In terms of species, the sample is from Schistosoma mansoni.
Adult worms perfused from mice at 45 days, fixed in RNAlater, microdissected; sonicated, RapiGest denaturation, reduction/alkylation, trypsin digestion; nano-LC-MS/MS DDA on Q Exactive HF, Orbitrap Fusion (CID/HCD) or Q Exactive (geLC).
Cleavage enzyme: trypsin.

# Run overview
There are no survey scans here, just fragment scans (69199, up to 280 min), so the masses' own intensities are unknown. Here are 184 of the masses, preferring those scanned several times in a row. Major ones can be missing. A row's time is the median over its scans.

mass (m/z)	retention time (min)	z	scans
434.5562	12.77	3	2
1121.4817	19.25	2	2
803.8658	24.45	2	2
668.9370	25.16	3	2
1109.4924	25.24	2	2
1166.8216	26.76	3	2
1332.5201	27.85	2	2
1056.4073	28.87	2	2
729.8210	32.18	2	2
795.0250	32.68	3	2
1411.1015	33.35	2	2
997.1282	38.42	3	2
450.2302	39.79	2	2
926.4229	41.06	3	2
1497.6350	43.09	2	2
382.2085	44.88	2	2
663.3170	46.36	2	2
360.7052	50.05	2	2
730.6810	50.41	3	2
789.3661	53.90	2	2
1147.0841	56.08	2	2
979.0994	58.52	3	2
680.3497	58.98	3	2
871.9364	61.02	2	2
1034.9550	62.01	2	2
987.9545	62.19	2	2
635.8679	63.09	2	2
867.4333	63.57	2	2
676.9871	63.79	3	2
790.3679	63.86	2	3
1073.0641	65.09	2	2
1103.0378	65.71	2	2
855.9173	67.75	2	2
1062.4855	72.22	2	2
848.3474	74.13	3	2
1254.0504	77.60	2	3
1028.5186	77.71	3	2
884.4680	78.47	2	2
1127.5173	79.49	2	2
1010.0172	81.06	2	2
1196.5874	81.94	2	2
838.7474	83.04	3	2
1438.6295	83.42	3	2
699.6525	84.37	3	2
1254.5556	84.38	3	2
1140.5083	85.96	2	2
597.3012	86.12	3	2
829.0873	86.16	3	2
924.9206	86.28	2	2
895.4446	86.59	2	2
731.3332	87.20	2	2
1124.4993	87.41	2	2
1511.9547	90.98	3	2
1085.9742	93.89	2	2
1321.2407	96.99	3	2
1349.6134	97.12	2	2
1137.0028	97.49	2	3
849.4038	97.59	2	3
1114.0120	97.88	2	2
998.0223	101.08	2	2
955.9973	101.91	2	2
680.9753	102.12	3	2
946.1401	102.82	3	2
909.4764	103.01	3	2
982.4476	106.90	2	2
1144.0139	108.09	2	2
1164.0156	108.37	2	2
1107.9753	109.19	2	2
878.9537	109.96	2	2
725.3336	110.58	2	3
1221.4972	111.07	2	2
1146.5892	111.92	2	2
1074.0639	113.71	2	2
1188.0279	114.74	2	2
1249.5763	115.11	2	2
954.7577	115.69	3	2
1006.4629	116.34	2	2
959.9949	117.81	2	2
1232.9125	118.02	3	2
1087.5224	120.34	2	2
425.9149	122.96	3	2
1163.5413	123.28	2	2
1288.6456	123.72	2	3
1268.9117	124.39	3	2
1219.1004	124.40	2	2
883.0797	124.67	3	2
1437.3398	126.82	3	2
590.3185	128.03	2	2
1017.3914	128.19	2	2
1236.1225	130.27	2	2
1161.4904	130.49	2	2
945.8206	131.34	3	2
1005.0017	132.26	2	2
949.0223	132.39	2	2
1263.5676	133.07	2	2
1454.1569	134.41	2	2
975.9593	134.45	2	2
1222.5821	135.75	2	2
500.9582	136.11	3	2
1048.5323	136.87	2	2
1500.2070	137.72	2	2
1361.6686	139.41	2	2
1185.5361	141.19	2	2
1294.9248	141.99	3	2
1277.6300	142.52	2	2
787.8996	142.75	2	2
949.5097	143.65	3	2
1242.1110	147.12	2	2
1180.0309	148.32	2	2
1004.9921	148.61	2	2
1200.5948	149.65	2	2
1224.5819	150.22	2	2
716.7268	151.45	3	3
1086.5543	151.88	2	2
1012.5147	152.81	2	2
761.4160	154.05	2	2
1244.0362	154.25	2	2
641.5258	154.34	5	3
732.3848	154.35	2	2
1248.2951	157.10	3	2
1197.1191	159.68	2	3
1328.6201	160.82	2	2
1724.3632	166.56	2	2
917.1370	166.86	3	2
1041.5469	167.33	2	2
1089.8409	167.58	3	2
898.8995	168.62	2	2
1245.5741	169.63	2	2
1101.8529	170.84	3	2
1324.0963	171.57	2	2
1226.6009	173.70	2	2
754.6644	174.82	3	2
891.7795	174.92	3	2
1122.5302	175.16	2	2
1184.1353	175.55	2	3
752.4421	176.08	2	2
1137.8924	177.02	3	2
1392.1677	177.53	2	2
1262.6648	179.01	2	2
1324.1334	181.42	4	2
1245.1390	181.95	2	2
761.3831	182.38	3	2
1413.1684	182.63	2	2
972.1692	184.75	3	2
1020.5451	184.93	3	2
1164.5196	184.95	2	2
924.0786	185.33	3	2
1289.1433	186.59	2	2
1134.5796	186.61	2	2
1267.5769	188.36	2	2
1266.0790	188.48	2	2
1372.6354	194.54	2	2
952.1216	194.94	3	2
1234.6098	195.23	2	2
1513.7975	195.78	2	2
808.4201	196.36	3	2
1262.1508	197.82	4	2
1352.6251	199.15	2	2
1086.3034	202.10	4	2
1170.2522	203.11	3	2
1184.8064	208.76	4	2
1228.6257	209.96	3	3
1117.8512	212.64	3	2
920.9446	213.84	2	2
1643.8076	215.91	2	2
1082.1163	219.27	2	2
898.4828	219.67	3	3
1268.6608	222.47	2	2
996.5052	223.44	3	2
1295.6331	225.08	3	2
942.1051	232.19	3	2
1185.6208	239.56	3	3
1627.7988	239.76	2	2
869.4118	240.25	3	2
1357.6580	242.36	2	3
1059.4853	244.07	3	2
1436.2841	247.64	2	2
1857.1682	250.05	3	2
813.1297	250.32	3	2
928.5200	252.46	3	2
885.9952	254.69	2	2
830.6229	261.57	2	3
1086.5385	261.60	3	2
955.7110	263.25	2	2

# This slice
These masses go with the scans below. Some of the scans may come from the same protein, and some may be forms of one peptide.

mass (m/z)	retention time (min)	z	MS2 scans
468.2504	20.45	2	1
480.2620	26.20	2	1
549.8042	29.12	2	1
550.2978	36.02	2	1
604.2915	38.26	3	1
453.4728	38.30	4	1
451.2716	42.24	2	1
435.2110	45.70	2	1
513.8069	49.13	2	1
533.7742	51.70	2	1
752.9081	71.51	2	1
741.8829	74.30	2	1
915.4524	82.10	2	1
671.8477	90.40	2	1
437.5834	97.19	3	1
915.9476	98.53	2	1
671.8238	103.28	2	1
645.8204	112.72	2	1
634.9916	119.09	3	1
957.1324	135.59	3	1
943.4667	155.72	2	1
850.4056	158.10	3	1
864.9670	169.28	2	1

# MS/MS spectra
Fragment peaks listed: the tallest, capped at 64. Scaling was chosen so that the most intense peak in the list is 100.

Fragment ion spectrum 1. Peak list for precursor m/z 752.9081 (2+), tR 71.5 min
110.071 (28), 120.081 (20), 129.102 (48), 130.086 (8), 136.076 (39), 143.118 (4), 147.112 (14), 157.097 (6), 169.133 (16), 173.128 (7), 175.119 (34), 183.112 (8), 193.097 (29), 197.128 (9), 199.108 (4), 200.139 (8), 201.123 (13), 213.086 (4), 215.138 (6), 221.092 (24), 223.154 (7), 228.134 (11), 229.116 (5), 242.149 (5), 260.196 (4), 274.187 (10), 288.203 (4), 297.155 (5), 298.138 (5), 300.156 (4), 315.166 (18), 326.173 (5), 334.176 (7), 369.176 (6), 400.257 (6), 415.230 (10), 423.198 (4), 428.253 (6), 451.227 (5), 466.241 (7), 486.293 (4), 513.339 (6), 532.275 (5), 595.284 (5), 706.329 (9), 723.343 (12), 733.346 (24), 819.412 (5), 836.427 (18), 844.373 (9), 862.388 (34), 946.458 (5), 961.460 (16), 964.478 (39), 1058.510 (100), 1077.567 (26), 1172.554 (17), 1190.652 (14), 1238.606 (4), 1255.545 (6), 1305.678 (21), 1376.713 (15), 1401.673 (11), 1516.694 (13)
Explained peaks: y1 (175.12) | y3 (466.24) | y4 (595.28) | y5 (723.34) | y6 (836.43) | y7 (964.48) | y8 (1077.57) | y9 (1190.65) | y10 (1305.68) | y11 (1376.71) | b2 (200.14) | b3 (315.17) | b4 (428.25) | b2-NH3 (183.11) | b3-H2O (297.16) | b3-NH3 (298.14) | a4 (400.26) | internal-ADL (300.16) | Imm-Y (136.08)
Likeliest peptide: KADLIQLQEQYR 99%
From: Spectrin alpha chain (A0A5K4F8H0)
Likely co-fragmented peptide: GYLNPVESNEEVR/2 at m/z 753.36, with b2 (221.09) | y2 (274.19) | b3 (334.18) | y4 (532.28) | y6 (733.35) | y7 (862.39) | y8 (961.46) | y9 (1058.51) | y10 (1172.55)

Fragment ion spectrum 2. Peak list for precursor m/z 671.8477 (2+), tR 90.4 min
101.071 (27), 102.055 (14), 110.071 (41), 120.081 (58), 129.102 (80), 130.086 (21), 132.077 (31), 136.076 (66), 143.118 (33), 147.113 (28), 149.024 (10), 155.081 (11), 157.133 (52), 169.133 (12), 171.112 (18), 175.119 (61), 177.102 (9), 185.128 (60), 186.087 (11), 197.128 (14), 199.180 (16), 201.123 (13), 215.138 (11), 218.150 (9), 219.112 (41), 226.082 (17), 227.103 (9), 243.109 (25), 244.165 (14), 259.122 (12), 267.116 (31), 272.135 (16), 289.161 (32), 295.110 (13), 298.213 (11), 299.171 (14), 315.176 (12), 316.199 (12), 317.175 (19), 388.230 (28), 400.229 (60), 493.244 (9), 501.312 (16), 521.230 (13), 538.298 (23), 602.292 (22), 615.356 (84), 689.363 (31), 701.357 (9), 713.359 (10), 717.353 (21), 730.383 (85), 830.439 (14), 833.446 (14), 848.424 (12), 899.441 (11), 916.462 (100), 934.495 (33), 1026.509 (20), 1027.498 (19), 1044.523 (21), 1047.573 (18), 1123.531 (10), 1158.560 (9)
Explained peaks: y1 (175.12) | y2 (289.16) | y3 (388.23) | y4 (501.31) | y5 (615.36) | y6 (730.38) | y7 (916.46) | y8 (1044.52) | y9 (1158.56) | b2 (185.13) | b3 (299.17) | y2-NH3 (272.14) | y6-NH3 (713.36) | y7-NH3 (899.44) | y8-H2O (1026.51) | y8-NH3 (1027.50) | a2 (157.13) | Imm-Q (101.07)
Likeliest peptide: LANQWDNLVNR 99%
From: Spectrin alpha chain (A0A5K4F8H0)

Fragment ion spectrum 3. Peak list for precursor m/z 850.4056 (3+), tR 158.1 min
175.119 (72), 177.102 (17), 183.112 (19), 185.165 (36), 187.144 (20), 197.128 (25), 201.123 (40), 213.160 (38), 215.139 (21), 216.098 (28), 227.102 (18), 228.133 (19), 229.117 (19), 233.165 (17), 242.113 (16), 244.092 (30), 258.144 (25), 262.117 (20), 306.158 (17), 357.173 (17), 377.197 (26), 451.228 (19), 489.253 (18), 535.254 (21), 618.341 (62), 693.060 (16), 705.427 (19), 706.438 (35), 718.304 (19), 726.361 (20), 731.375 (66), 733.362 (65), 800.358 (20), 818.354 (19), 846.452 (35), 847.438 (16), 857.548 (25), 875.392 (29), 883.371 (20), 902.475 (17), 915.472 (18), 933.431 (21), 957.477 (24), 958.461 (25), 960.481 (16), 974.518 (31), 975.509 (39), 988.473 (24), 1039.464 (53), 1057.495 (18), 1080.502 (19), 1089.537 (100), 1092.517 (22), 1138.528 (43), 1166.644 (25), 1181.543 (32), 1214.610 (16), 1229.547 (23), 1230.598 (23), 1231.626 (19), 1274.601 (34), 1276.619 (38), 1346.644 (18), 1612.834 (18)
Explained peaks: y1 (175.12) | y2 (306.16) | y3 (377.20) | y5 (618.34) | y6 (733.36) | y7 (846.45) | y8 (974.52) | y9 (1089.54) | y11 (1346.64) | b7 (818.35) | b8 (875.39) | b9 (988.47) | b12 (1274.60) | y8-NH3 (957.48) | b7-H2O (800.36) | b10-H2O (1057.50) | a9 (960.48) | internal-TVG (258.14)
Likeliest peptide: YTEHSTVGLSQAWDQLDQLAMR 99%
From: Spectrin alpha chain (A0A5K4F8H0)

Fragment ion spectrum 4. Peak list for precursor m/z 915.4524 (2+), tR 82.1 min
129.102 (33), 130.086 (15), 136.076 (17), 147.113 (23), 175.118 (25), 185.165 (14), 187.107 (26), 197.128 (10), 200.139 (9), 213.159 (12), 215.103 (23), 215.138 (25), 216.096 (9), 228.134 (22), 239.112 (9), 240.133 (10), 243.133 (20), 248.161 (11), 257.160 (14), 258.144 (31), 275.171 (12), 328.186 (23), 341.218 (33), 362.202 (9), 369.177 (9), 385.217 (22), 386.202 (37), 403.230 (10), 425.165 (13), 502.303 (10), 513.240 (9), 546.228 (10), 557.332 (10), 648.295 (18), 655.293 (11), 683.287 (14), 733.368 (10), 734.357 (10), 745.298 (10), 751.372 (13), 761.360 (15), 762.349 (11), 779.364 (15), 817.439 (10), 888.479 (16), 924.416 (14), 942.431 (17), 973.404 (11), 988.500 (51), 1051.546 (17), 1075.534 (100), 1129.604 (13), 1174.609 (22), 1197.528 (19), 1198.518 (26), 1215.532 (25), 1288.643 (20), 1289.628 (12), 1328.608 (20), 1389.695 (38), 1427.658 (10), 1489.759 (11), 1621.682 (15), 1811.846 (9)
Explained peaks: y1 (147.11) | y2 (275.17) | y3 (403.23) | y4 (502.30) | y7 (817.44) | y8 (888.48) | y9 (1051.55) | b2 (243.13) | b7 (779.36) | b8 (942.43) | b11 (1215.53) | b12 (1328.61) | b13 (1427.66) | y1-H2O (129.10) | y1-NH3 (130.09) | y2-H2O (257.16) | y2-NH3 (258.14) | y3-H2O (385.22) | y3-NH3 (386.20) | b7-H2O (761.36) | b7-NH3 (762.35) | b8-H2O (924.42) | b11-H2O (1197.53) | b11-NH3 (1198.52) | a2 (215.14) | a7 (751.37) | internal-DIV (328.19) | internal-IVQ (341.22) | Imm-Y (136.08)
Likeliest peptide: ELLDNGHYASDIVQQK 99%
From: Spectrin alpha chain (A0A5K4F8H0)

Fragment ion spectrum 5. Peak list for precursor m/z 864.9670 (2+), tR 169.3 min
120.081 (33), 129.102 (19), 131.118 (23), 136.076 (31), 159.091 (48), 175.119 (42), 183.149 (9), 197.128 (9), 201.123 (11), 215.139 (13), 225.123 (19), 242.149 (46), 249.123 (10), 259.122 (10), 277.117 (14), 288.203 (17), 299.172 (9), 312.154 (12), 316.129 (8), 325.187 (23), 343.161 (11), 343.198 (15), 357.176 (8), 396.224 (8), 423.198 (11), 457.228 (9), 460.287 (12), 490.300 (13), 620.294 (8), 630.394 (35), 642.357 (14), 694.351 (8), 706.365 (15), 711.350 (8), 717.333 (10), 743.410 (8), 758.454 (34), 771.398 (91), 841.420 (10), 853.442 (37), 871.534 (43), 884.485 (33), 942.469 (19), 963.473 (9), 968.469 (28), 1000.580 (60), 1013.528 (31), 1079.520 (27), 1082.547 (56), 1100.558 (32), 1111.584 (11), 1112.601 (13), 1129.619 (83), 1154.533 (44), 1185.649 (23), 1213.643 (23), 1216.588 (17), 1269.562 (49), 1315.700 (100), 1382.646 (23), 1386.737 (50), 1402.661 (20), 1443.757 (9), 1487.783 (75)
Explained peaks: y1 (175.12) | y2 (288.20) | y4 (460.29) | y6 (630.39) | y7 (758.45) | y8 (871.53) | y9 (1000.58) | y10 (1129.62) | y11 (1315.70) | y12 (1386.74) | y13 (1487.78) | b2 (242.15) | b3 (343.20) | y10-NH3 (1112.60) | b2-NH3 (225.12) | b3-H2O (325.19) | b4-H2O (396.22) | b6-H2O (711.35) | internal-LT-H2O (197.13) | internal-LT (215.14) | internal-LQG (299.17) | internal-WE (316.13) | Imm-W (159.09)
Likeliest peptide: LQTAWEELQGLTALR 99%
From: Spectrin alpha chain (A0A5K4F8H0)
Likely co-fragmented peptide: RPSTTVEIESLIDGEDFSETLTR/3 at m/z 865.76, with y4 (490.30) | b6 (642.36) | b7 (771.40) | y7 (853.44) | b8 (884.49) | y8 (968.47) | b9 (1013.53) | b10 (1100.56) | y10 (1154.53) | b11 (1213.64) | y11 (1269.56) | y12 (1382.65)

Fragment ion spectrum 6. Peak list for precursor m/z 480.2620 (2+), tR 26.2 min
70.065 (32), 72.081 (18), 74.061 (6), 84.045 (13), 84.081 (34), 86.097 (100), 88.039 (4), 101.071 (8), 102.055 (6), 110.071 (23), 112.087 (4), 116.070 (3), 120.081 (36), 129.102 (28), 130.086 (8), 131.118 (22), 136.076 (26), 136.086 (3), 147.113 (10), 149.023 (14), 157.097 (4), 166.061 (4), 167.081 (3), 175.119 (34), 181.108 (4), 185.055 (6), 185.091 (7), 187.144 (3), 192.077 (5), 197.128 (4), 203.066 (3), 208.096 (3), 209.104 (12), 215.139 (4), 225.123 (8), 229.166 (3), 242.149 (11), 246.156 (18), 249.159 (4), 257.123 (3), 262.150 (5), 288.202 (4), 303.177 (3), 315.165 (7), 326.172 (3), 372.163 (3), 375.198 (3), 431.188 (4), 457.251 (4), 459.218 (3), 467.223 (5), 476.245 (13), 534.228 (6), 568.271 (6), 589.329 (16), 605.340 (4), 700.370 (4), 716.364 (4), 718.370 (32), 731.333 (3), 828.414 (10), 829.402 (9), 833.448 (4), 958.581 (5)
Explained peaks: y1 (175.12) | y2 (246.16) | y3 (375.20) | y4 (476.25) | y5 (589.33) | y6 (718.37) | b2 (242.15) | y4-NH3 (459.22) | y7-H2O (828.41) | y7-NH3 (829.40) | b2-NH3 (225.12) | Imm-T (74.06) | Imm-E-H2O (84.05) | Imm-L/I (86.10) | Imm-Q (101.07) | Imm-E (102.06) | Imm-R-NH3 (112.09)
Likeliest peptide: LQEITEAR 99%
From: Spectrin alpha chain (A0A5K4F8H0)

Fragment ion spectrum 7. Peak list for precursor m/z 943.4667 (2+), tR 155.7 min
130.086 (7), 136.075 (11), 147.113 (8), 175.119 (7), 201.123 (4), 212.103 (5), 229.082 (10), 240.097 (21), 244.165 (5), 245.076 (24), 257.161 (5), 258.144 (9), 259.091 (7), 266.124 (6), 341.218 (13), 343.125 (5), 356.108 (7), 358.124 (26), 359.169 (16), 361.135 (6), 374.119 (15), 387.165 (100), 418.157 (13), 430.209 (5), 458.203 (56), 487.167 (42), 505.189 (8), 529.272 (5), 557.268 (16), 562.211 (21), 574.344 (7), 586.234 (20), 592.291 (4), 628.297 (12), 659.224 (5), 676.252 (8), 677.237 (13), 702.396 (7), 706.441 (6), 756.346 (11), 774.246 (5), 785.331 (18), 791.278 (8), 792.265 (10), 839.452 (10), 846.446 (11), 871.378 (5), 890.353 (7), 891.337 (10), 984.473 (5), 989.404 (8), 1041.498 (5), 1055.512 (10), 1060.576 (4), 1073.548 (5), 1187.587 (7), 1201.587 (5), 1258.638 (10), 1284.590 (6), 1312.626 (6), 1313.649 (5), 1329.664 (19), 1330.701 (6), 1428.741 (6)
Explained peaks: y1 (147.11) | y4 (574.34) | y5 (702.40) | y6 (839.45) | y8 (1073.55) | y9 (1187.59) | y10 (1258.64) | y11 (1329.66) | y12 (1428.74) | b2 (240.10) | b3 (387.17) | b4 (458.20) | b5 (557.27) | b6 (628.30) | b12 (1312.63) | y1-NH3 (130.09) | y2-H2O (257.16) | y2-NH3 (258.14) | a2 (212.10) | a3 (359.17) | a4 (430.21) | internal-HQ (266.12)
Likeliest peptide: [Gln->pyro-Glu]-QQFAVAANSFHQWLQK 99%
From: Spectrin alpha chain (A0A5K4F8H0)

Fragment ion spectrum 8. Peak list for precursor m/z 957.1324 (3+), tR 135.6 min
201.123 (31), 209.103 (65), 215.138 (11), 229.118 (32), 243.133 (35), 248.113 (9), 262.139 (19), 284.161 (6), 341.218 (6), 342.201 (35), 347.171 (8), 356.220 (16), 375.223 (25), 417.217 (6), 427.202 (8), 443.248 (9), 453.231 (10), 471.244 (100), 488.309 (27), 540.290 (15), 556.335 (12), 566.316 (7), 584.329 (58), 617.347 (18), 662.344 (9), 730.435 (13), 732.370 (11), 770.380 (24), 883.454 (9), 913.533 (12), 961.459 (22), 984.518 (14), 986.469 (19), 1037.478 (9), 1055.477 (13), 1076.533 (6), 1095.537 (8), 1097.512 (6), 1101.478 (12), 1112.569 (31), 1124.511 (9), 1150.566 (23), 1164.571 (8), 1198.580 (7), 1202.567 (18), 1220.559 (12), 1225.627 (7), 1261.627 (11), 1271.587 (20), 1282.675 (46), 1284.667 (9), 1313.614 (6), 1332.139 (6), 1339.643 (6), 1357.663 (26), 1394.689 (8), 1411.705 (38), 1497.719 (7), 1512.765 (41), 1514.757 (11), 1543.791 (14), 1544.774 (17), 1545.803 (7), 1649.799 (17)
Explained peaks: y3 (427.20) | y4 (540.29) | y6 (770.38) | y7 (883.45) | y8 (984.52) | y9 (1112.57) | y11 (1282.68) | y12 (1411.71) | y13 (1512.77) | y14 (1649.80) | b2 (209.10) | b4²⁺ (229.12) | b9 (986.47) | b11 (1220.56) | y4-NH3²⁺ (262.14) | y9-NH3 (1095.54) | y12-NH3 (1394.69) | y21-NH3²⁺ (1198.58) | y24-H2O²⁺ (1357.66) | b10-H2O (1055.48) | b11-H2O (1202.57) | b24-NH3²⁺ (1339.64) | internal-TI (215.14) | internal-LE (243.13)
Likeliest peptide: HATFDTALESFHTEGIQTITELHDR 99%
From: Spectrin alpha chain (A0A5K4F8H0)

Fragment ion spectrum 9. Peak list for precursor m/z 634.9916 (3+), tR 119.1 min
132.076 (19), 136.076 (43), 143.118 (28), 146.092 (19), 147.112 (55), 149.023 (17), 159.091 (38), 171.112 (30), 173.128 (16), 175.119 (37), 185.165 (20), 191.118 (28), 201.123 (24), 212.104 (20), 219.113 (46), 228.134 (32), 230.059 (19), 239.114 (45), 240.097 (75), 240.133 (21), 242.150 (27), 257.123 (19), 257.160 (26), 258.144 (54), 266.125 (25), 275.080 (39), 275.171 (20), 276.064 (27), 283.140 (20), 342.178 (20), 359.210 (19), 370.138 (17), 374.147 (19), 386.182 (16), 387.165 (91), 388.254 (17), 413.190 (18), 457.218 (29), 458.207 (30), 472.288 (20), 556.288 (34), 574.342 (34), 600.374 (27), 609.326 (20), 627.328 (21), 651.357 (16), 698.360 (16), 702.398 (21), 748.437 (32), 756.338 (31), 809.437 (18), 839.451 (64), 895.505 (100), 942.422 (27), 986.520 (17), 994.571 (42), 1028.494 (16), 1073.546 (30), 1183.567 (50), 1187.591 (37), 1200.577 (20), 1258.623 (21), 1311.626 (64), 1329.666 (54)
Against scan 7, the neutral mass is about 17.03 Da heavier. Shared peaks include scan 7's y1, y5, y6, y8, y9, y10 and y11.
Explained peaks: y1 (147.11) | y2 (275.17) | y3 (388.25) | y5 (702.40) | y6 (839.45) | y7 (986.52) | y8 (1073.55) | y9 (1187.59) | y10 (1258.62) | y11 (1329.67) | b2 (257.12) | y2-H2O (257.16) | y2-NH3 (258.14) | b2-H2O (239.11) | b2-NH3 (240.10) | b3-H2O (386.18) | b3-NH3 (387.17) | b4-H2O (457.22) | b4-NH3 (458.21) | b5-H2O (556.29) | b6-H2O (627.33) | b7-H2O (698.36) | b11-H2O (1183.57) | b12-H2O (1311.63) | internal-AV-CO (143.12) | internal-AV (171.11) | internal-FA-CO (191.12) | internal-FA (219.11) | internal-LQ (242.15) | internal-HQ (266.13) | internal-FHQ (413.19) | Imm-W (159.09)
Likeliest peptide: QQFAVAANSFHQWLQK 99%
From: Spectrin alpha chain (A0A5K4F8H0)

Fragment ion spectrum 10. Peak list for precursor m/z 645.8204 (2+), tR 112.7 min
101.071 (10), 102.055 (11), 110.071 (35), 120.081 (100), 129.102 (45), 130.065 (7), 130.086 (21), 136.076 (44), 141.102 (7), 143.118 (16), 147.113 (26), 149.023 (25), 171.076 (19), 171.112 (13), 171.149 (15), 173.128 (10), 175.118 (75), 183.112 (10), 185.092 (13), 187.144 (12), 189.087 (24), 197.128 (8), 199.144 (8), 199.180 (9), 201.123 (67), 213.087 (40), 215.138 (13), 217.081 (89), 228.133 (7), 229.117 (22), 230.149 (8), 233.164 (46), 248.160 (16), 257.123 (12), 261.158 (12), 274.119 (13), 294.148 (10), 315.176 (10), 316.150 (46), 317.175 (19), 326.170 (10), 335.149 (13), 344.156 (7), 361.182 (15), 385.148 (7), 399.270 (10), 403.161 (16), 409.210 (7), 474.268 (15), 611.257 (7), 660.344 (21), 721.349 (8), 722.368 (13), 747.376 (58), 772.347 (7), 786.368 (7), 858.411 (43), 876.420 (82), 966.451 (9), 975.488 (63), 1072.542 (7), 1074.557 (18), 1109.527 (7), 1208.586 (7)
Explained peaks: y1 (175.12) | y3 (361.18) | y4 (474.27) | y5 (660.34) | y6 (747.38) | y7 (876.42) | y8 (975.49) | y9 (1074.56) | b2 (217.08) | b3 (316.15) | y3-NH3 (344.16) | y7-H2O (858.41) | a2 (189.09) | internal-ESW-H2O (385.15) | internal-ESW (403.16) | Imm-E (102.06)
Likeliest peptide: TDVVESWIADR 99%
From: Spectrin alpha chain (A0A5K4F8H0)

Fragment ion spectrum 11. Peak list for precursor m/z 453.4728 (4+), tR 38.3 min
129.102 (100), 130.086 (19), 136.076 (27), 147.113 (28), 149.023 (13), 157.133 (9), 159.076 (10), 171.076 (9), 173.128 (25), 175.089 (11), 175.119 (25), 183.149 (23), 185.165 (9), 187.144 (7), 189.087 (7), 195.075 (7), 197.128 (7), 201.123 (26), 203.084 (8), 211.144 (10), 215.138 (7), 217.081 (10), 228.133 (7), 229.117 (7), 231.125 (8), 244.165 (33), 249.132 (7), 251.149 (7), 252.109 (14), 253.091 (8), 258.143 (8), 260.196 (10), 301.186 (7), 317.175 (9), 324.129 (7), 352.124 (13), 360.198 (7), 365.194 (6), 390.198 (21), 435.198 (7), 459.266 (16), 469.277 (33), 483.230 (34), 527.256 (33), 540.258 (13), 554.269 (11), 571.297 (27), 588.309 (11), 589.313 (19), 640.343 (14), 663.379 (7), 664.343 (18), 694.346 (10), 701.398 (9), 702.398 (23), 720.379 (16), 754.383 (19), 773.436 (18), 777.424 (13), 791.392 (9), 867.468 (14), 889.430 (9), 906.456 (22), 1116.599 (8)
Explained peaks: y1 (147.11) | y3 (390.20) | y4 (527.26) | y5 (640.34) | y6 (754.38) | y7 (867.47) | y1-H2O (129.10) | y1-NH3 (130.09) | y2-H2O (258.14) | b2-NH3 (249.13) | b4-NH3 (435.20) | internal-HDA (324.13) | internal-NIH (365.19)
Likeliest peptide: KHDAFETDLNIHNEK 90%
From: Spectrin alpha chain (A0A5K4F8H0)

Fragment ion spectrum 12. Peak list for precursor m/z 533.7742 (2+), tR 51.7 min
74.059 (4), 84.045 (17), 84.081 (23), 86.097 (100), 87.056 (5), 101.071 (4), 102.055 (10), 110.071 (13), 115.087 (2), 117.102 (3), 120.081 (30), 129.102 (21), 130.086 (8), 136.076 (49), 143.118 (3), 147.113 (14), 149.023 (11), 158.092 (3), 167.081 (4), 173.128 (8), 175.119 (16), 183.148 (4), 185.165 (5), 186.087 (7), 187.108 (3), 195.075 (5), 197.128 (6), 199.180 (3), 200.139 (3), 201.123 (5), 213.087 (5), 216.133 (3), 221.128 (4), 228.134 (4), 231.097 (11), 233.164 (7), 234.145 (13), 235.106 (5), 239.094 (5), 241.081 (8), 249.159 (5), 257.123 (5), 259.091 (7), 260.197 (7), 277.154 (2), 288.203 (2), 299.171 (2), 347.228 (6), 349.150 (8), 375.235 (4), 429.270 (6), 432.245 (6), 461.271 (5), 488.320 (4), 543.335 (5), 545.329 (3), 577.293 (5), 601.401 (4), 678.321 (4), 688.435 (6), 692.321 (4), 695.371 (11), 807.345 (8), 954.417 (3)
Explained peaks: y1 (147.11) | y2 (234.15) | y3 (347.23) | y4 (461.27) | y6 (695.37) | b2 (259.09) | y1-H2O (129.10) | y1-NH3 (130.09) | y2-H2O (216.13) | b2-H2O (241.08) | a1 (102.06) | a2 (231.10) | internal-AN-CO (158.09) | internal-LS-CO (173.13) | internal-AN (186.09) | internal-NL-CO (200.14) | internal-LS (201.12) | internal-NL (228.13) | internal-YA (235.11) | internal-LY-CO (249.16) | internal-LY (277.15) | internal-ANL (299.17) | internal-YAN (349.15) | Imm-E-H2O (84.05) | Imm-K-NH3 (84.08) | Imm-L/I (86.10) | Imm-N (87.06) | Imm-Y (136.08)
Likeliest peptide: EELYANLSK 99%
From: Spectrin alpha chain (A0A5K4F8H0)

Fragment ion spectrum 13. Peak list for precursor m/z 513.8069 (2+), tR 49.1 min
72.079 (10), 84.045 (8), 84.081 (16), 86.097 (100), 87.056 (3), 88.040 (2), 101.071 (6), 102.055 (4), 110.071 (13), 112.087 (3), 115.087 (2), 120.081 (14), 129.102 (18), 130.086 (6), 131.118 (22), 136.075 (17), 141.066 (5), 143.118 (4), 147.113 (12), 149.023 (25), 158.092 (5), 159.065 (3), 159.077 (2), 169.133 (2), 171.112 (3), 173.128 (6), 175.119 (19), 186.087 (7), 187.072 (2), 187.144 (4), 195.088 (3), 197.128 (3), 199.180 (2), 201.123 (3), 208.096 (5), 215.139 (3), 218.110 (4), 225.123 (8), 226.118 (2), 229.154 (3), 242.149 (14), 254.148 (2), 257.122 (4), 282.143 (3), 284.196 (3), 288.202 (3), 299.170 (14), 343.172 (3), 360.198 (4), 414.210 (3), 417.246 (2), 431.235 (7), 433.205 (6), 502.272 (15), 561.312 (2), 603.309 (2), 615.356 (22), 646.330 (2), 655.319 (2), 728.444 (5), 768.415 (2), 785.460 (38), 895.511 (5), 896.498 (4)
Explained peaks: y1 (175.12) | y3 (360.20) | y4 (431.24) | y5 (502.27) | y6 (615.36) | y7 (728.44) | y8 (785.46) | b2 (242.15) | b3 (299.17) | y1-NH3 (158.09) | y3-NH3 (343.17) | y4-NH3 (414.21) | y9-NH3 (896.50) | b2-NH3 (225.12) | b3-NH3 (282.14) | internal-GI-CO (143.12) | internal-GI (171.11) | internal-QG (186.09) | internal-AGQ (257.12) | internal-GIL (284.20) | Imm-Q-NH3 (84.05) | Imm-L/I (86.10) | Imm-Q (101.07) | Imm-R-NH3 (112.09)
Likeliest peptide: LQGILAAGQR 99%
From: Spectrin alpha chain (A0A5K4F8H0)

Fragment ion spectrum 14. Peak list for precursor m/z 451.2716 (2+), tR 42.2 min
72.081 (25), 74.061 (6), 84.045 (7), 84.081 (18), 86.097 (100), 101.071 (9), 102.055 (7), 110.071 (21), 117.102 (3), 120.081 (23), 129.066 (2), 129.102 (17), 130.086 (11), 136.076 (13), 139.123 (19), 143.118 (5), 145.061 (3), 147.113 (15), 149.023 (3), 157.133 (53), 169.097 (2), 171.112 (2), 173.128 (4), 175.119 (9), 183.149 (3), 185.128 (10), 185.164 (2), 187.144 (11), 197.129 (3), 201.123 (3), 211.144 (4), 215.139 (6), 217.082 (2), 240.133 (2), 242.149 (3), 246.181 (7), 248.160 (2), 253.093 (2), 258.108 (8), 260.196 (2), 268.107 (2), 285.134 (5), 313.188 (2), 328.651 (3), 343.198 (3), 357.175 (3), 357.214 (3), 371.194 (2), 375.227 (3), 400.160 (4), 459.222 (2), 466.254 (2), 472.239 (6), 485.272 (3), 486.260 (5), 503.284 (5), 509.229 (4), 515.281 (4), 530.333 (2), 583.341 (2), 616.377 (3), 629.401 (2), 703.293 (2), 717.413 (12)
Explained peaks: y1 (147.11) | y2 (246.18) | y3 (375.23) | y4 (503.28) | y6 (717.41) | b2 (185.13) | y1-H2O (129.10) | y1-NH3 (130.09) | y3-H2O (357.21) | y4-H2O (485.27) | y4-NH3 (486.26) | a2 (157.13) | internal-IT-CO (187.14) | internal-IT-H2O (197.13) | internal-IT (215.14) | internal-LQ (242.15) | internal-QE (258.11) | internal-TLQ (343.20) | internal-QEV (357.18) | internal-LQE (371.19) | internal-TLQE (472.24) | Imm-V (72.08) | Imm-T (74.06) | Imm-E-H2O (84.05) | Imm-K-NH3 (84.08) | Imm-L/I (86.10) | Imm-Q (101.07) | Imm-E (102.06)
Likeliest peptide: AITLQEVK 99%
From: Spectrin alpha chain (A0A5K4F8H0)

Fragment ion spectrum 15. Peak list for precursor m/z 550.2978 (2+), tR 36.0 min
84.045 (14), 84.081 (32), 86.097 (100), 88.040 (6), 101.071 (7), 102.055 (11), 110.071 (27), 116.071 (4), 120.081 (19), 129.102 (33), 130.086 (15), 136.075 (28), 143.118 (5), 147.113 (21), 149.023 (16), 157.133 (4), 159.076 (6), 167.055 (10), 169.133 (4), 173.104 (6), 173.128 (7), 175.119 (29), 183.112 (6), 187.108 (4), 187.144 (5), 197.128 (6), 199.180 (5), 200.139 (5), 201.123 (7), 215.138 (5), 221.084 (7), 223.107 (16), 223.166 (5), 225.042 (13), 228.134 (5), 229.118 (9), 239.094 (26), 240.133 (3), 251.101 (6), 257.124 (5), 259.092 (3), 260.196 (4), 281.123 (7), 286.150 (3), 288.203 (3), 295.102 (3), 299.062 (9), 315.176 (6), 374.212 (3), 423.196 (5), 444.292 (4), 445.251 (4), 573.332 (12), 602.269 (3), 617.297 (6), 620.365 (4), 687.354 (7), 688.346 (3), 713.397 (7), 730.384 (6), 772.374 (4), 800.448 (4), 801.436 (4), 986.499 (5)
Explained peaks: y1 (175.12) | y3 (374.21) | y4 (445.25) | y6 (687.35) | y9 (986.50) | b2 (229.12) | y2-NH3 (286.15) | a2 (201.12) | Imm-Q-NH3 (84.05) | Imm-L/I (86.10) | Imm-Q (101.07)
Likeliest peptide: LN[Deamidated]ALNQAAQR 90%
From: Spectrin alpha chain (A0A5K4F8H0)

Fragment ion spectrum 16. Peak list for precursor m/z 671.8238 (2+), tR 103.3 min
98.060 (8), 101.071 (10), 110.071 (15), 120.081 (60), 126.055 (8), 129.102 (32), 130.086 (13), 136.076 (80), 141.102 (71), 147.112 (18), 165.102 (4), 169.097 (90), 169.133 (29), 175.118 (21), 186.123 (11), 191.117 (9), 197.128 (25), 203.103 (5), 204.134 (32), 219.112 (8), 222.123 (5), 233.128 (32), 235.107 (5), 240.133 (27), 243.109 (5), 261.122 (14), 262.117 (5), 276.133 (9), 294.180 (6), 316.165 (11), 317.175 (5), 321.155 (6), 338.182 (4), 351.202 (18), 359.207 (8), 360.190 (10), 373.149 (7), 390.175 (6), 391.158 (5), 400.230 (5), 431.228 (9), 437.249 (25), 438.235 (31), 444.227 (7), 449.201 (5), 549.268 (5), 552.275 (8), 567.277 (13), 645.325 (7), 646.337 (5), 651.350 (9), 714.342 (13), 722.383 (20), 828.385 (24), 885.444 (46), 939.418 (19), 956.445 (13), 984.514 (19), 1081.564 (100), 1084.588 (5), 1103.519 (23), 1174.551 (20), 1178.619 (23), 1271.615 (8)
Explained peaks: y1 (147.11) | y2 (204.13) | y3 (351.20) | y4 (438.24) | y5 (567.28) | y6 (714.34) | y7 (828.39) | y8 (956.45) | y9 (1103.52) | y10 (1174.55) | y11 (1271.62) | b2 (169.10) | b3 (240.13) | y1-H2O (129.10) | y1-NH3 (130.09) | y2-H2O (186.12) | y5-H2O (549.27) | y8-NH3 (939.42) | b3-H2O (222.12) | a2 (141.10) | internal-AF-CO (191.12) | internal-AF (219.11) | internal-SF (235.11) | internal-QN (243.11) | internal-NF (262.12) | internal-FQ (276.13) | internal-PAF (316.17) | internal-NFE-H2O (373.15) | internal-FQN (390.18) | internal-NFE (391.16) | internal-PAFQ (444.23) | Imm-Q (101.07) | Imm-F (120.08)
Likeliest peptide: APAFQNFESFGK 99%
From: Spectrin alpha chain (A0A5K4F8H0)
Likely co-fragmented peptide: YPPVYAVDVYR/2 at m/z 671.34, with y1 (175.12) | b2 (261.12) | y2 (338.18) | y3 (437.25) | y4 (552.28) | y5 (651.35) | y6 (722.38) | y7 (885.44) | y8 (984.51) | y9 (1081.56) | y10 (1178.62)

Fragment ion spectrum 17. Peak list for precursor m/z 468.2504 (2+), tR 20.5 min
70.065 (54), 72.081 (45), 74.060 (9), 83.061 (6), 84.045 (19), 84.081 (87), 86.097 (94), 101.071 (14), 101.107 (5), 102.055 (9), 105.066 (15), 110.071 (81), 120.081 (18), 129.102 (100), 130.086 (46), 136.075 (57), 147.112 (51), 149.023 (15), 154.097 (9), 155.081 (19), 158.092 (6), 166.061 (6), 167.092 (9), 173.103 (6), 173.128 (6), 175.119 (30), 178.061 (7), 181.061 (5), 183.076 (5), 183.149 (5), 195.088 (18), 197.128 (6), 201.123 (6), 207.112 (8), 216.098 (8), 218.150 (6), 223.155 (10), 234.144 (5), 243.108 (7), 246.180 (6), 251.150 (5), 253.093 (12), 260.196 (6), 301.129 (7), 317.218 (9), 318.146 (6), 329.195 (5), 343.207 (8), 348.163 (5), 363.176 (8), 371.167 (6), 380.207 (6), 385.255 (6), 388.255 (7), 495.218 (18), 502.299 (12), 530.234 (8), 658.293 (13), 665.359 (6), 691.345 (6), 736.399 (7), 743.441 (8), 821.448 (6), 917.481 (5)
Explained peaks: y1 (147.11) | y2 (260.20) | y3 (317.22) | y4 (388.26) | y5 (502.30) | y6 (665.36) | y7 (736.40) | y1-H2O (129.10) | y1-NH3 (130.09) | b2-NH3 (183.08) | b5-H2O (530.23) | b7-H2O (658.29) | a1 (101.07) | internal-NAG (243.11) | Imm-Q-NH3 (84.05) | Imm-K-NH3 (84.08) | Imm-L/I (86.10) | Imm-K (101.11) | Imm-Y (136.08)
Likeliest peptide: QAAYNAGIK 99%
From: Spectrin alpha chain (A0A5K4F8H0)

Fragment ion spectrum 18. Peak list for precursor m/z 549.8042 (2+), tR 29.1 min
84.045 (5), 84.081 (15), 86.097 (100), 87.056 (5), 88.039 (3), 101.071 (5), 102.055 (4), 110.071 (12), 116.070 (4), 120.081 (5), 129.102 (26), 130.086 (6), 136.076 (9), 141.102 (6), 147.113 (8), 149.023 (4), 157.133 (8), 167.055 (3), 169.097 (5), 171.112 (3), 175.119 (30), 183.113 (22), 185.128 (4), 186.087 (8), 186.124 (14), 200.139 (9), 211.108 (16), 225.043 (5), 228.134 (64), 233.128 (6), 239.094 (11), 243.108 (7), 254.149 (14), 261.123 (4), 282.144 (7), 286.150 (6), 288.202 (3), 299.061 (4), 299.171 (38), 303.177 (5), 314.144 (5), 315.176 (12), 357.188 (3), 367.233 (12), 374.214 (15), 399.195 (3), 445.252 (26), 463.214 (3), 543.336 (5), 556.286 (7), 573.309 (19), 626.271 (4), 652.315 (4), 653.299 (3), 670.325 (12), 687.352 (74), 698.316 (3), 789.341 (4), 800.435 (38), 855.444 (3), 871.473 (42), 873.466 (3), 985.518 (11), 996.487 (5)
Against scan 15, this peptide measures about 0.99 Da lighter. The peaks in common include that scan's y1, y3, y4 and y6. Moved by the same mass: that scan's b2 to 228.13, y9 to 985.52.
Explained peaks: y1 (175.12) | y2 (303.18) | y3 (374.21) | y4 (445.25) | y5 (573.31) | y6 (687.35) | y7 (800.44) | y8 (871.47) | y9 (985.52) | b2 (228.13) | b3 (299.17) | y2-NH3 (286.15) | y3-NH3 (357.19) | y5-NH3 (556.29) | y6-NH3 (670.33) | b2-NH3 (211.11) | b3-NH3 (282.14) | a2 (200.14) | internal-AL-CO (157.13) | internal-AL (185.13) | internal-NA (186.09) | internal-NQ (243.11) | internal-NQA (314.14) | internal-QAAQ (399.20) | Imm-Q-NH3 (84.05) | Imm-L/I (86.10) | Imm-N (87.06) | Imm-Q (101.07)
Likeliest peptide: LNALNQAAQR 99%
From: Spectrin alpha chain (A0A5K4F8H0)

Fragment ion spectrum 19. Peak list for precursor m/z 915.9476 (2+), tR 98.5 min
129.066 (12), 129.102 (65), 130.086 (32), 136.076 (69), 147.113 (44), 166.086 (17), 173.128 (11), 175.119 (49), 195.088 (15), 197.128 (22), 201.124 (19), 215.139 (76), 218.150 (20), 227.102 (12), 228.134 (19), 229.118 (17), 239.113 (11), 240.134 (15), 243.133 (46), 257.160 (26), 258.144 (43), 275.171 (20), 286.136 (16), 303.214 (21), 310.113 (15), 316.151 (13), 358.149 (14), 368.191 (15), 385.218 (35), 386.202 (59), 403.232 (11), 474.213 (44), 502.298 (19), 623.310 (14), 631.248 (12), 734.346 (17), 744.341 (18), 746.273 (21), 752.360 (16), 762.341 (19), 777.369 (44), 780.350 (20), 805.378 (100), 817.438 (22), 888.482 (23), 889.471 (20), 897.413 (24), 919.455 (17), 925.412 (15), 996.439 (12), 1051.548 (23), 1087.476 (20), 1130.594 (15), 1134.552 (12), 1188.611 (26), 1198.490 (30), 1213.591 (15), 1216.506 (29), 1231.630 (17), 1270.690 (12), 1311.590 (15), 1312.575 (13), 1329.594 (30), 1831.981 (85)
Compared with scan 4, the neutral mass is about 0.99 Da heavier. Recurring here: that scan's b2, y1, y2, y3, y4, y7, y8 and y9. Shifted by that mass: scan 4's b7 to 780.35, b11 to 1216.51, b12 to 1329.59.
Explained peaks: y1 (147.11) | y2 (275.17) | y3 (403.23) | y4 (502.30) | y7 (817.44) | y8 (888.48) | y9 (1051.55) | y10 (1188.61) | y11²⁺ (623.31) | b2 (243.13) | b7 (780.35) | b11 (1216.51) | b12 (1329.59) | y1-H2O (129.10) | y1-NH3 (130.09) | y2-H2O (257.16) | y2-NH3 (258.14) | y3-H2O (385.22) | y3-NH3 (386.20) | b7-H2O (762.34) | b8-H2O (925.41) | b9-H2O (996.44) | b11-H2O (1198.49) | b12-H2O (1311.59) | b12-NH3 (1312.58) | a2 (215.14) | a7 (752.36) | internal-GH (195.09) | internal-LD-CO (201.12) | internal-VQ (228.13) | internal-LD (229.12) | internal-N[Deamidated]GH (310.11) | internal-SDI (316.15) | internal-GHY (358.15) | Imm-Y (136.08)
Likeliest peptide: ELLDN[Deamidated]GHYASDIVQQK 95%
From: Spectrin alpha chain (A0A5K4F8H0)

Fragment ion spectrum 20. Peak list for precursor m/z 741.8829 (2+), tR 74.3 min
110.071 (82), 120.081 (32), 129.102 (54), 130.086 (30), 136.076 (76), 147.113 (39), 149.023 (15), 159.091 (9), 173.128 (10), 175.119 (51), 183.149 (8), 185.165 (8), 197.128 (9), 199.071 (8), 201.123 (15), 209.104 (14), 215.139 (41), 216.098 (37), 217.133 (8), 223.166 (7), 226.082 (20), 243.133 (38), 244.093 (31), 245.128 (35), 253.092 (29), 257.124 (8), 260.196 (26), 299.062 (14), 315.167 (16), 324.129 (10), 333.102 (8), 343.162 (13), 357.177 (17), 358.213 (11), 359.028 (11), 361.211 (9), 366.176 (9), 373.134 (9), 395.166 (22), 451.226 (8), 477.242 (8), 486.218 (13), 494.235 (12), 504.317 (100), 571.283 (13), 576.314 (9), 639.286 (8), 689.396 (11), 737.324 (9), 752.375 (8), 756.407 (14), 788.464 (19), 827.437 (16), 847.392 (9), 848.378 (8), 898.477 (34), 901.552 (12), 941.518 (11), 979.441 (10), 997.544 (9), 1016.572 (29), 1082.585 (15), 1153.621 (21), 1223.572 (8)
Explained peaks: y1 (147.11) | y2 (260.20) | y4 (504.32) | y6 (756.41) | y7 (827.44) | y8 (898.48) | y9 (997.54) | b2 (243.13) | b3 (357.18) | b4 (486.22) | b9 (979.44) | b11 (1223.57) | y1-H2O (129.10) | y1-NH3 (130.09) | b8-NH3 (847.39) | a2 (215.14) | internal-AH (209.10) | internal-EN-CO (216.10) | internal-PF-CO (217.13) | internal-EN-H2O (226.08) | internal-EN (244.09) | internal-PF (245.13) | internal-HD (253.09) | internal-AHD (324.13) | internal-NEV (343.16) | internal-PFI (358.21) | internal-ENE (373.13) | internal-AAHD (395.17) | Imm-H (110.07) | Imm-F (120.08)
Likeliest peptide: IENEVAAHDPFIK 99%
From: Spectrin alpha chain (A0A5K4F8H0)

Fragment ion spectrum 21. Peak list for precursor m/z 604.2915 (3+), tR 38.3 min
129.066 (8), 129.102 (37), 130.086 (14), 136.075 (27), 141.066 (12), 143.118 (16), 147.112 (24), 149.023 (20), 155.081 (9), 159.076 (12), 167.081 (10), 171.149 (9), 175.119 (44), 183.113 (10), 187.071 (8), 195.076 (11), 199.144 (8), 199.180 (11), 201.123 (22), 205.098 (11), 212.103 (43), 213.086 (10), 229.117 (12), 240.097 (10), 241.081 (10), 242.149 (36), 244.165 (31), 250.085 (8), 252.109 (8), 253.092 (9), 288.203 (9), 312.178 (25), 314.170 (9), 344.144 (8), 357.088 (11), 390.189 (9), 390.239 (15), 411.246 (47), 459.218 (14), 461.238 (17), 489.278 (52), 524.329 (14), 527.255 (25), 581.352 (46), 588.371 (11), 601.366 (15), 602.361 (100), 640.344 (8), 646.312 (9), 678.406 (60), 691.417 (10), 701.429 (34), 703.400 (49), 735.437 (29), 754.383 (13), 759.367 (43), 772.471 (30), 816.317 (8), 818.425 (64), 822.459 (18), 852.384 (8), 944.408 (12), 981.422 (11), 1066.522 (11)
The same neutral mass as scan 11, at another charge and at about the same time. Shared peaks include that scan's y1, y4, y5 and y6.
Explained peaks: y1 (147.11) | y4 (527.26) | y5 (640.34) | y6 (754.38) | b8 (944.41) | y1-H2O (129.10) | y1-NH3 (130.09) | y9-NH3 (1066.52)
Likeliest peptide: KHDAFETDLNIHNEK 90%
From: Spectrin alpha chain (A0A5K4F8H0)

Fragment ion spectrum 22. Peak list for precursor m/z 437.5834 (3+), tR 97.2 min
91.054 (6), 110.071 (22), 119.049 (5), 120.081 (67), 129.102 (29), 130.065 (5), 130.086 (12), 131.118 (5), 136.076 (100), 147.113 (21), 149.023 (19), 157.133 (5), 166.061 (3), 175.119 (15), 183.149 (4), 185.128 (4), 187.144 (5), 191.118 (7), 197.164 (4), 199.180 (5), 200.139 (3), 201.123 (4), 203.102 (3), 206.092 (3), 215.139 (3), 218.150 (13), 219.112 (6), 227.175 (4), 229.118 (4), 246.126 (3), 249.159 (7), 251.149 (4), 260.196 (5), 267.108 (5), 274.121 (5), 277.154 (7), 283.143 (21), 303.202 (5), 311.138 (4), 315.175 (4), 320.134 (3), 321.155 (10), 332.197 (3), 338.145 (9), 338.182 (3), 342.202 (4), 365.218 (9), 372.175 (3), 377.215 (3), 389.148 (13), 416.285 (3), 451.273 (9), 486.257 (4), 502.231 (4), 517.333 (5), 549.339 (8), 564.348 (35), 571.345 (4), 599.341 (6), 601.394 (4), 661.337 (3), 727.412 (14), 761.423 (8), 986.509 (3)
Explained peaks: y1 (147.11) | y2 (218.15) | y3 (365.22) | y5 (549.34) | b4 (486.26) | b5 (599.34) | y1-H2O (129.10) | y1-NH3 (130.09) | y2-H2O (200.14) | y2-NH3 (201.12) | a5 (571.35) | internal-LAF (332.20) | internal-EEL (372.18) | Imm-F (120.08) | Imm-Y (136.08)
Likeliest peptide: KVEELYLAFAK 99%
From: Spectrin alpha chain (A0A5K4F8H0)

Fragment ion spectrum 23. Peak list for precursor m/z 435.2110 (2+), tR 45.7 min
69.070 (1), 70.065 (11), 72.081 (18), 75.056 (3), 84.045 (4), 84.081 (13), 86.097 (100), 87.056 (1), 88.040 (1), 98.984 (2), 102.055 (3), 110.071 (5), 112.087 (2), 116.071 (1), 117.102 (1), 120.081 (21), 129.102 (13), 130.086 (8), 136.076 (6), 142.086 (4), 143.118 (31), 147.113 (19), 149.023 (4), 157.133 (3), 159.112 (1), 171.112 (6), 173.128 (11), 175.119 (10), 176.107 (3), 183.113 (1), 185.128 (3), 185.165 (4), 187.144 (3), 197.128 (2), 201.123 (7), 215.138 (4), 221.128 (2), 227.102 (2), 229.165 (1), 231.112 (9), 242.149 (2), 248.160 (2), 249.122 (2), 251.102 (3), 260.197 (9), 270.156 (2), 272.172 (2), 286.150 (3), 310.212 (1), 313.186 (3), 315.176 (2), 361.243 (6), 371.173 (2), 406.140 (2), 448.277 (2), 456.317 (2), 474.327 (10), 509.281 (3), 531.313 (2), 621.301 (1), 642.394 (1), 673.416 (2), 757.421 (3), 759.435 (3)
Explained peaks: y1 (175.12) | y5 (621.30) | b2 (249.12) | b2-H2O (231.11) | a2 (221.13) | Imm-L/I (86.10) | Imm-D (88.04) | Imm-R-NH3 (112.09) | Imm-F (120.08)
Likeliest peptide: FTSLMDR 55%
From: Spectrin alpha chain (A0A5K4F8H0), if the peptide is right

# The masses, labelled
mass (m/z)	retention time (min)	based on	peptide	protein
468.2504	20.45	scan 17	QAAYNAGIK	Spectrin alpha chain (A0A5K4F8H0)
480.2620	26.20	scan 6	LQEITEAR	Spectrin alpha chain (A0A5K4F8H0)
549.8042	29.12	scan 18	LNALNQAAQR	Spectrin alpha chain (A0A5K4F8H0)
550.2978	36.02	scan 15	LN[Deamidated]ALNQAAQR	Spectrin alpha chain (A0A5K4F8H0)
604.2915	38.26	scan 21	KHDAFETDLNIHNEK	Spectrin alpha chain (A0A5K4F8H0)
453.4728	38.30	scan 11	KHDAFETDLNIHNEK	Spectrin alpha chain (A0A5K4F8H0)
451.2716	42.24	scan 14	AITLQEVK	Spectrin alpha chain (A0A5K4F8H0)
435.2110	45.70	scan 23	FTSLMDR (uncertain)	Spectrin alpha chain (A0A5K4F8H0), if the peptide is right
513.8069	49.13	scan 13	LQGILAAGQR	Spectrin alpha chain (A0A5K4F8H0)
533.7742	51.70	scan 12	EELYANLSK	Spectrin alpha chain (A0A5K4F8H0)
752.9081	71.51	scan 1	KADLIQLQEQYR	Spectrin alpha chain (A0A5K4F8H0)
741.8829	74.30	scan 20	IENEVAAHDPFIK	Spectrin alpha chain (A0A5K4F8H0)
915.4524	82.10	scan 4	ELLDNGHYASDIVQQK	Spectrin alpha chain (A0A5K4F8H0)
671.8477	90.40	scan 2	LANQWDNLVNR	Spectrin alpha chain (A0A5K4F8H0)
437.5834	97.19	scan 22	KVEELYLAFAK	Spectrin alpha chain (A0A5K4F8H0)
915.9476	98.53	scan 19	ELLDN[Deamidated]GHYASDIVQQK	Spectrin alpha chain (A0A5K4F8H0)
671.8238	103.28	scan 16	APAFQNFESFGK	Spectrin alpha chain (A0A5K4F8H0)
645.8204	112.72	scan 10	TDVVESWIADR	Spectrin alpha chain (A0A5K4F8H0)
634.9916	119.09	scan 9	QQFAVAANSFHQWLQK	Spectrin alpha chain (A0A5K4F8H0)
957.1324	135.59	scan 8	HATFDTALESFHTEGIQTITELHDR	Spectrin alpha chain (A0A5K4F8H0)
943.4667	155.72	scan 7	[Gln->pyro-Glu]-QQFAVAANSFHQWLQK	Spectrin alpha chain (A0A5K4F8H0)
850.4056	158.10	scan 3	YTEHSTVGLSQAWDQLDQLAMR	Spectrin alpha chain (A0A5K4F8H0)
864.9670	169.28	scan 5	LQTAWEELQGLTALR	Spectrin alpha chain (A0A5K4F8H0)

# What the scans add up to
- Scans 1, 2, 3, 4, 5, 6, 7, 8, 9, 10, 11, 12, 13, 14, 15, 16, 17, 18, 19, 20, 21 and 22: 18 peptides of Spectrin alpha chain (A0A5K4F8H0). These scans cover residues 1339-1374, 1438-1445, 1552-1561, 1582-1592, 1606-1614, 1755-1767, 1795-1809, 1858-1872, 1905-1914, 1932-1942, 1965-1989, 2023-2045, 2155-2170, 2223-2244 and 2368-2376 of its 2413 residues. Scan 23 may belong here too.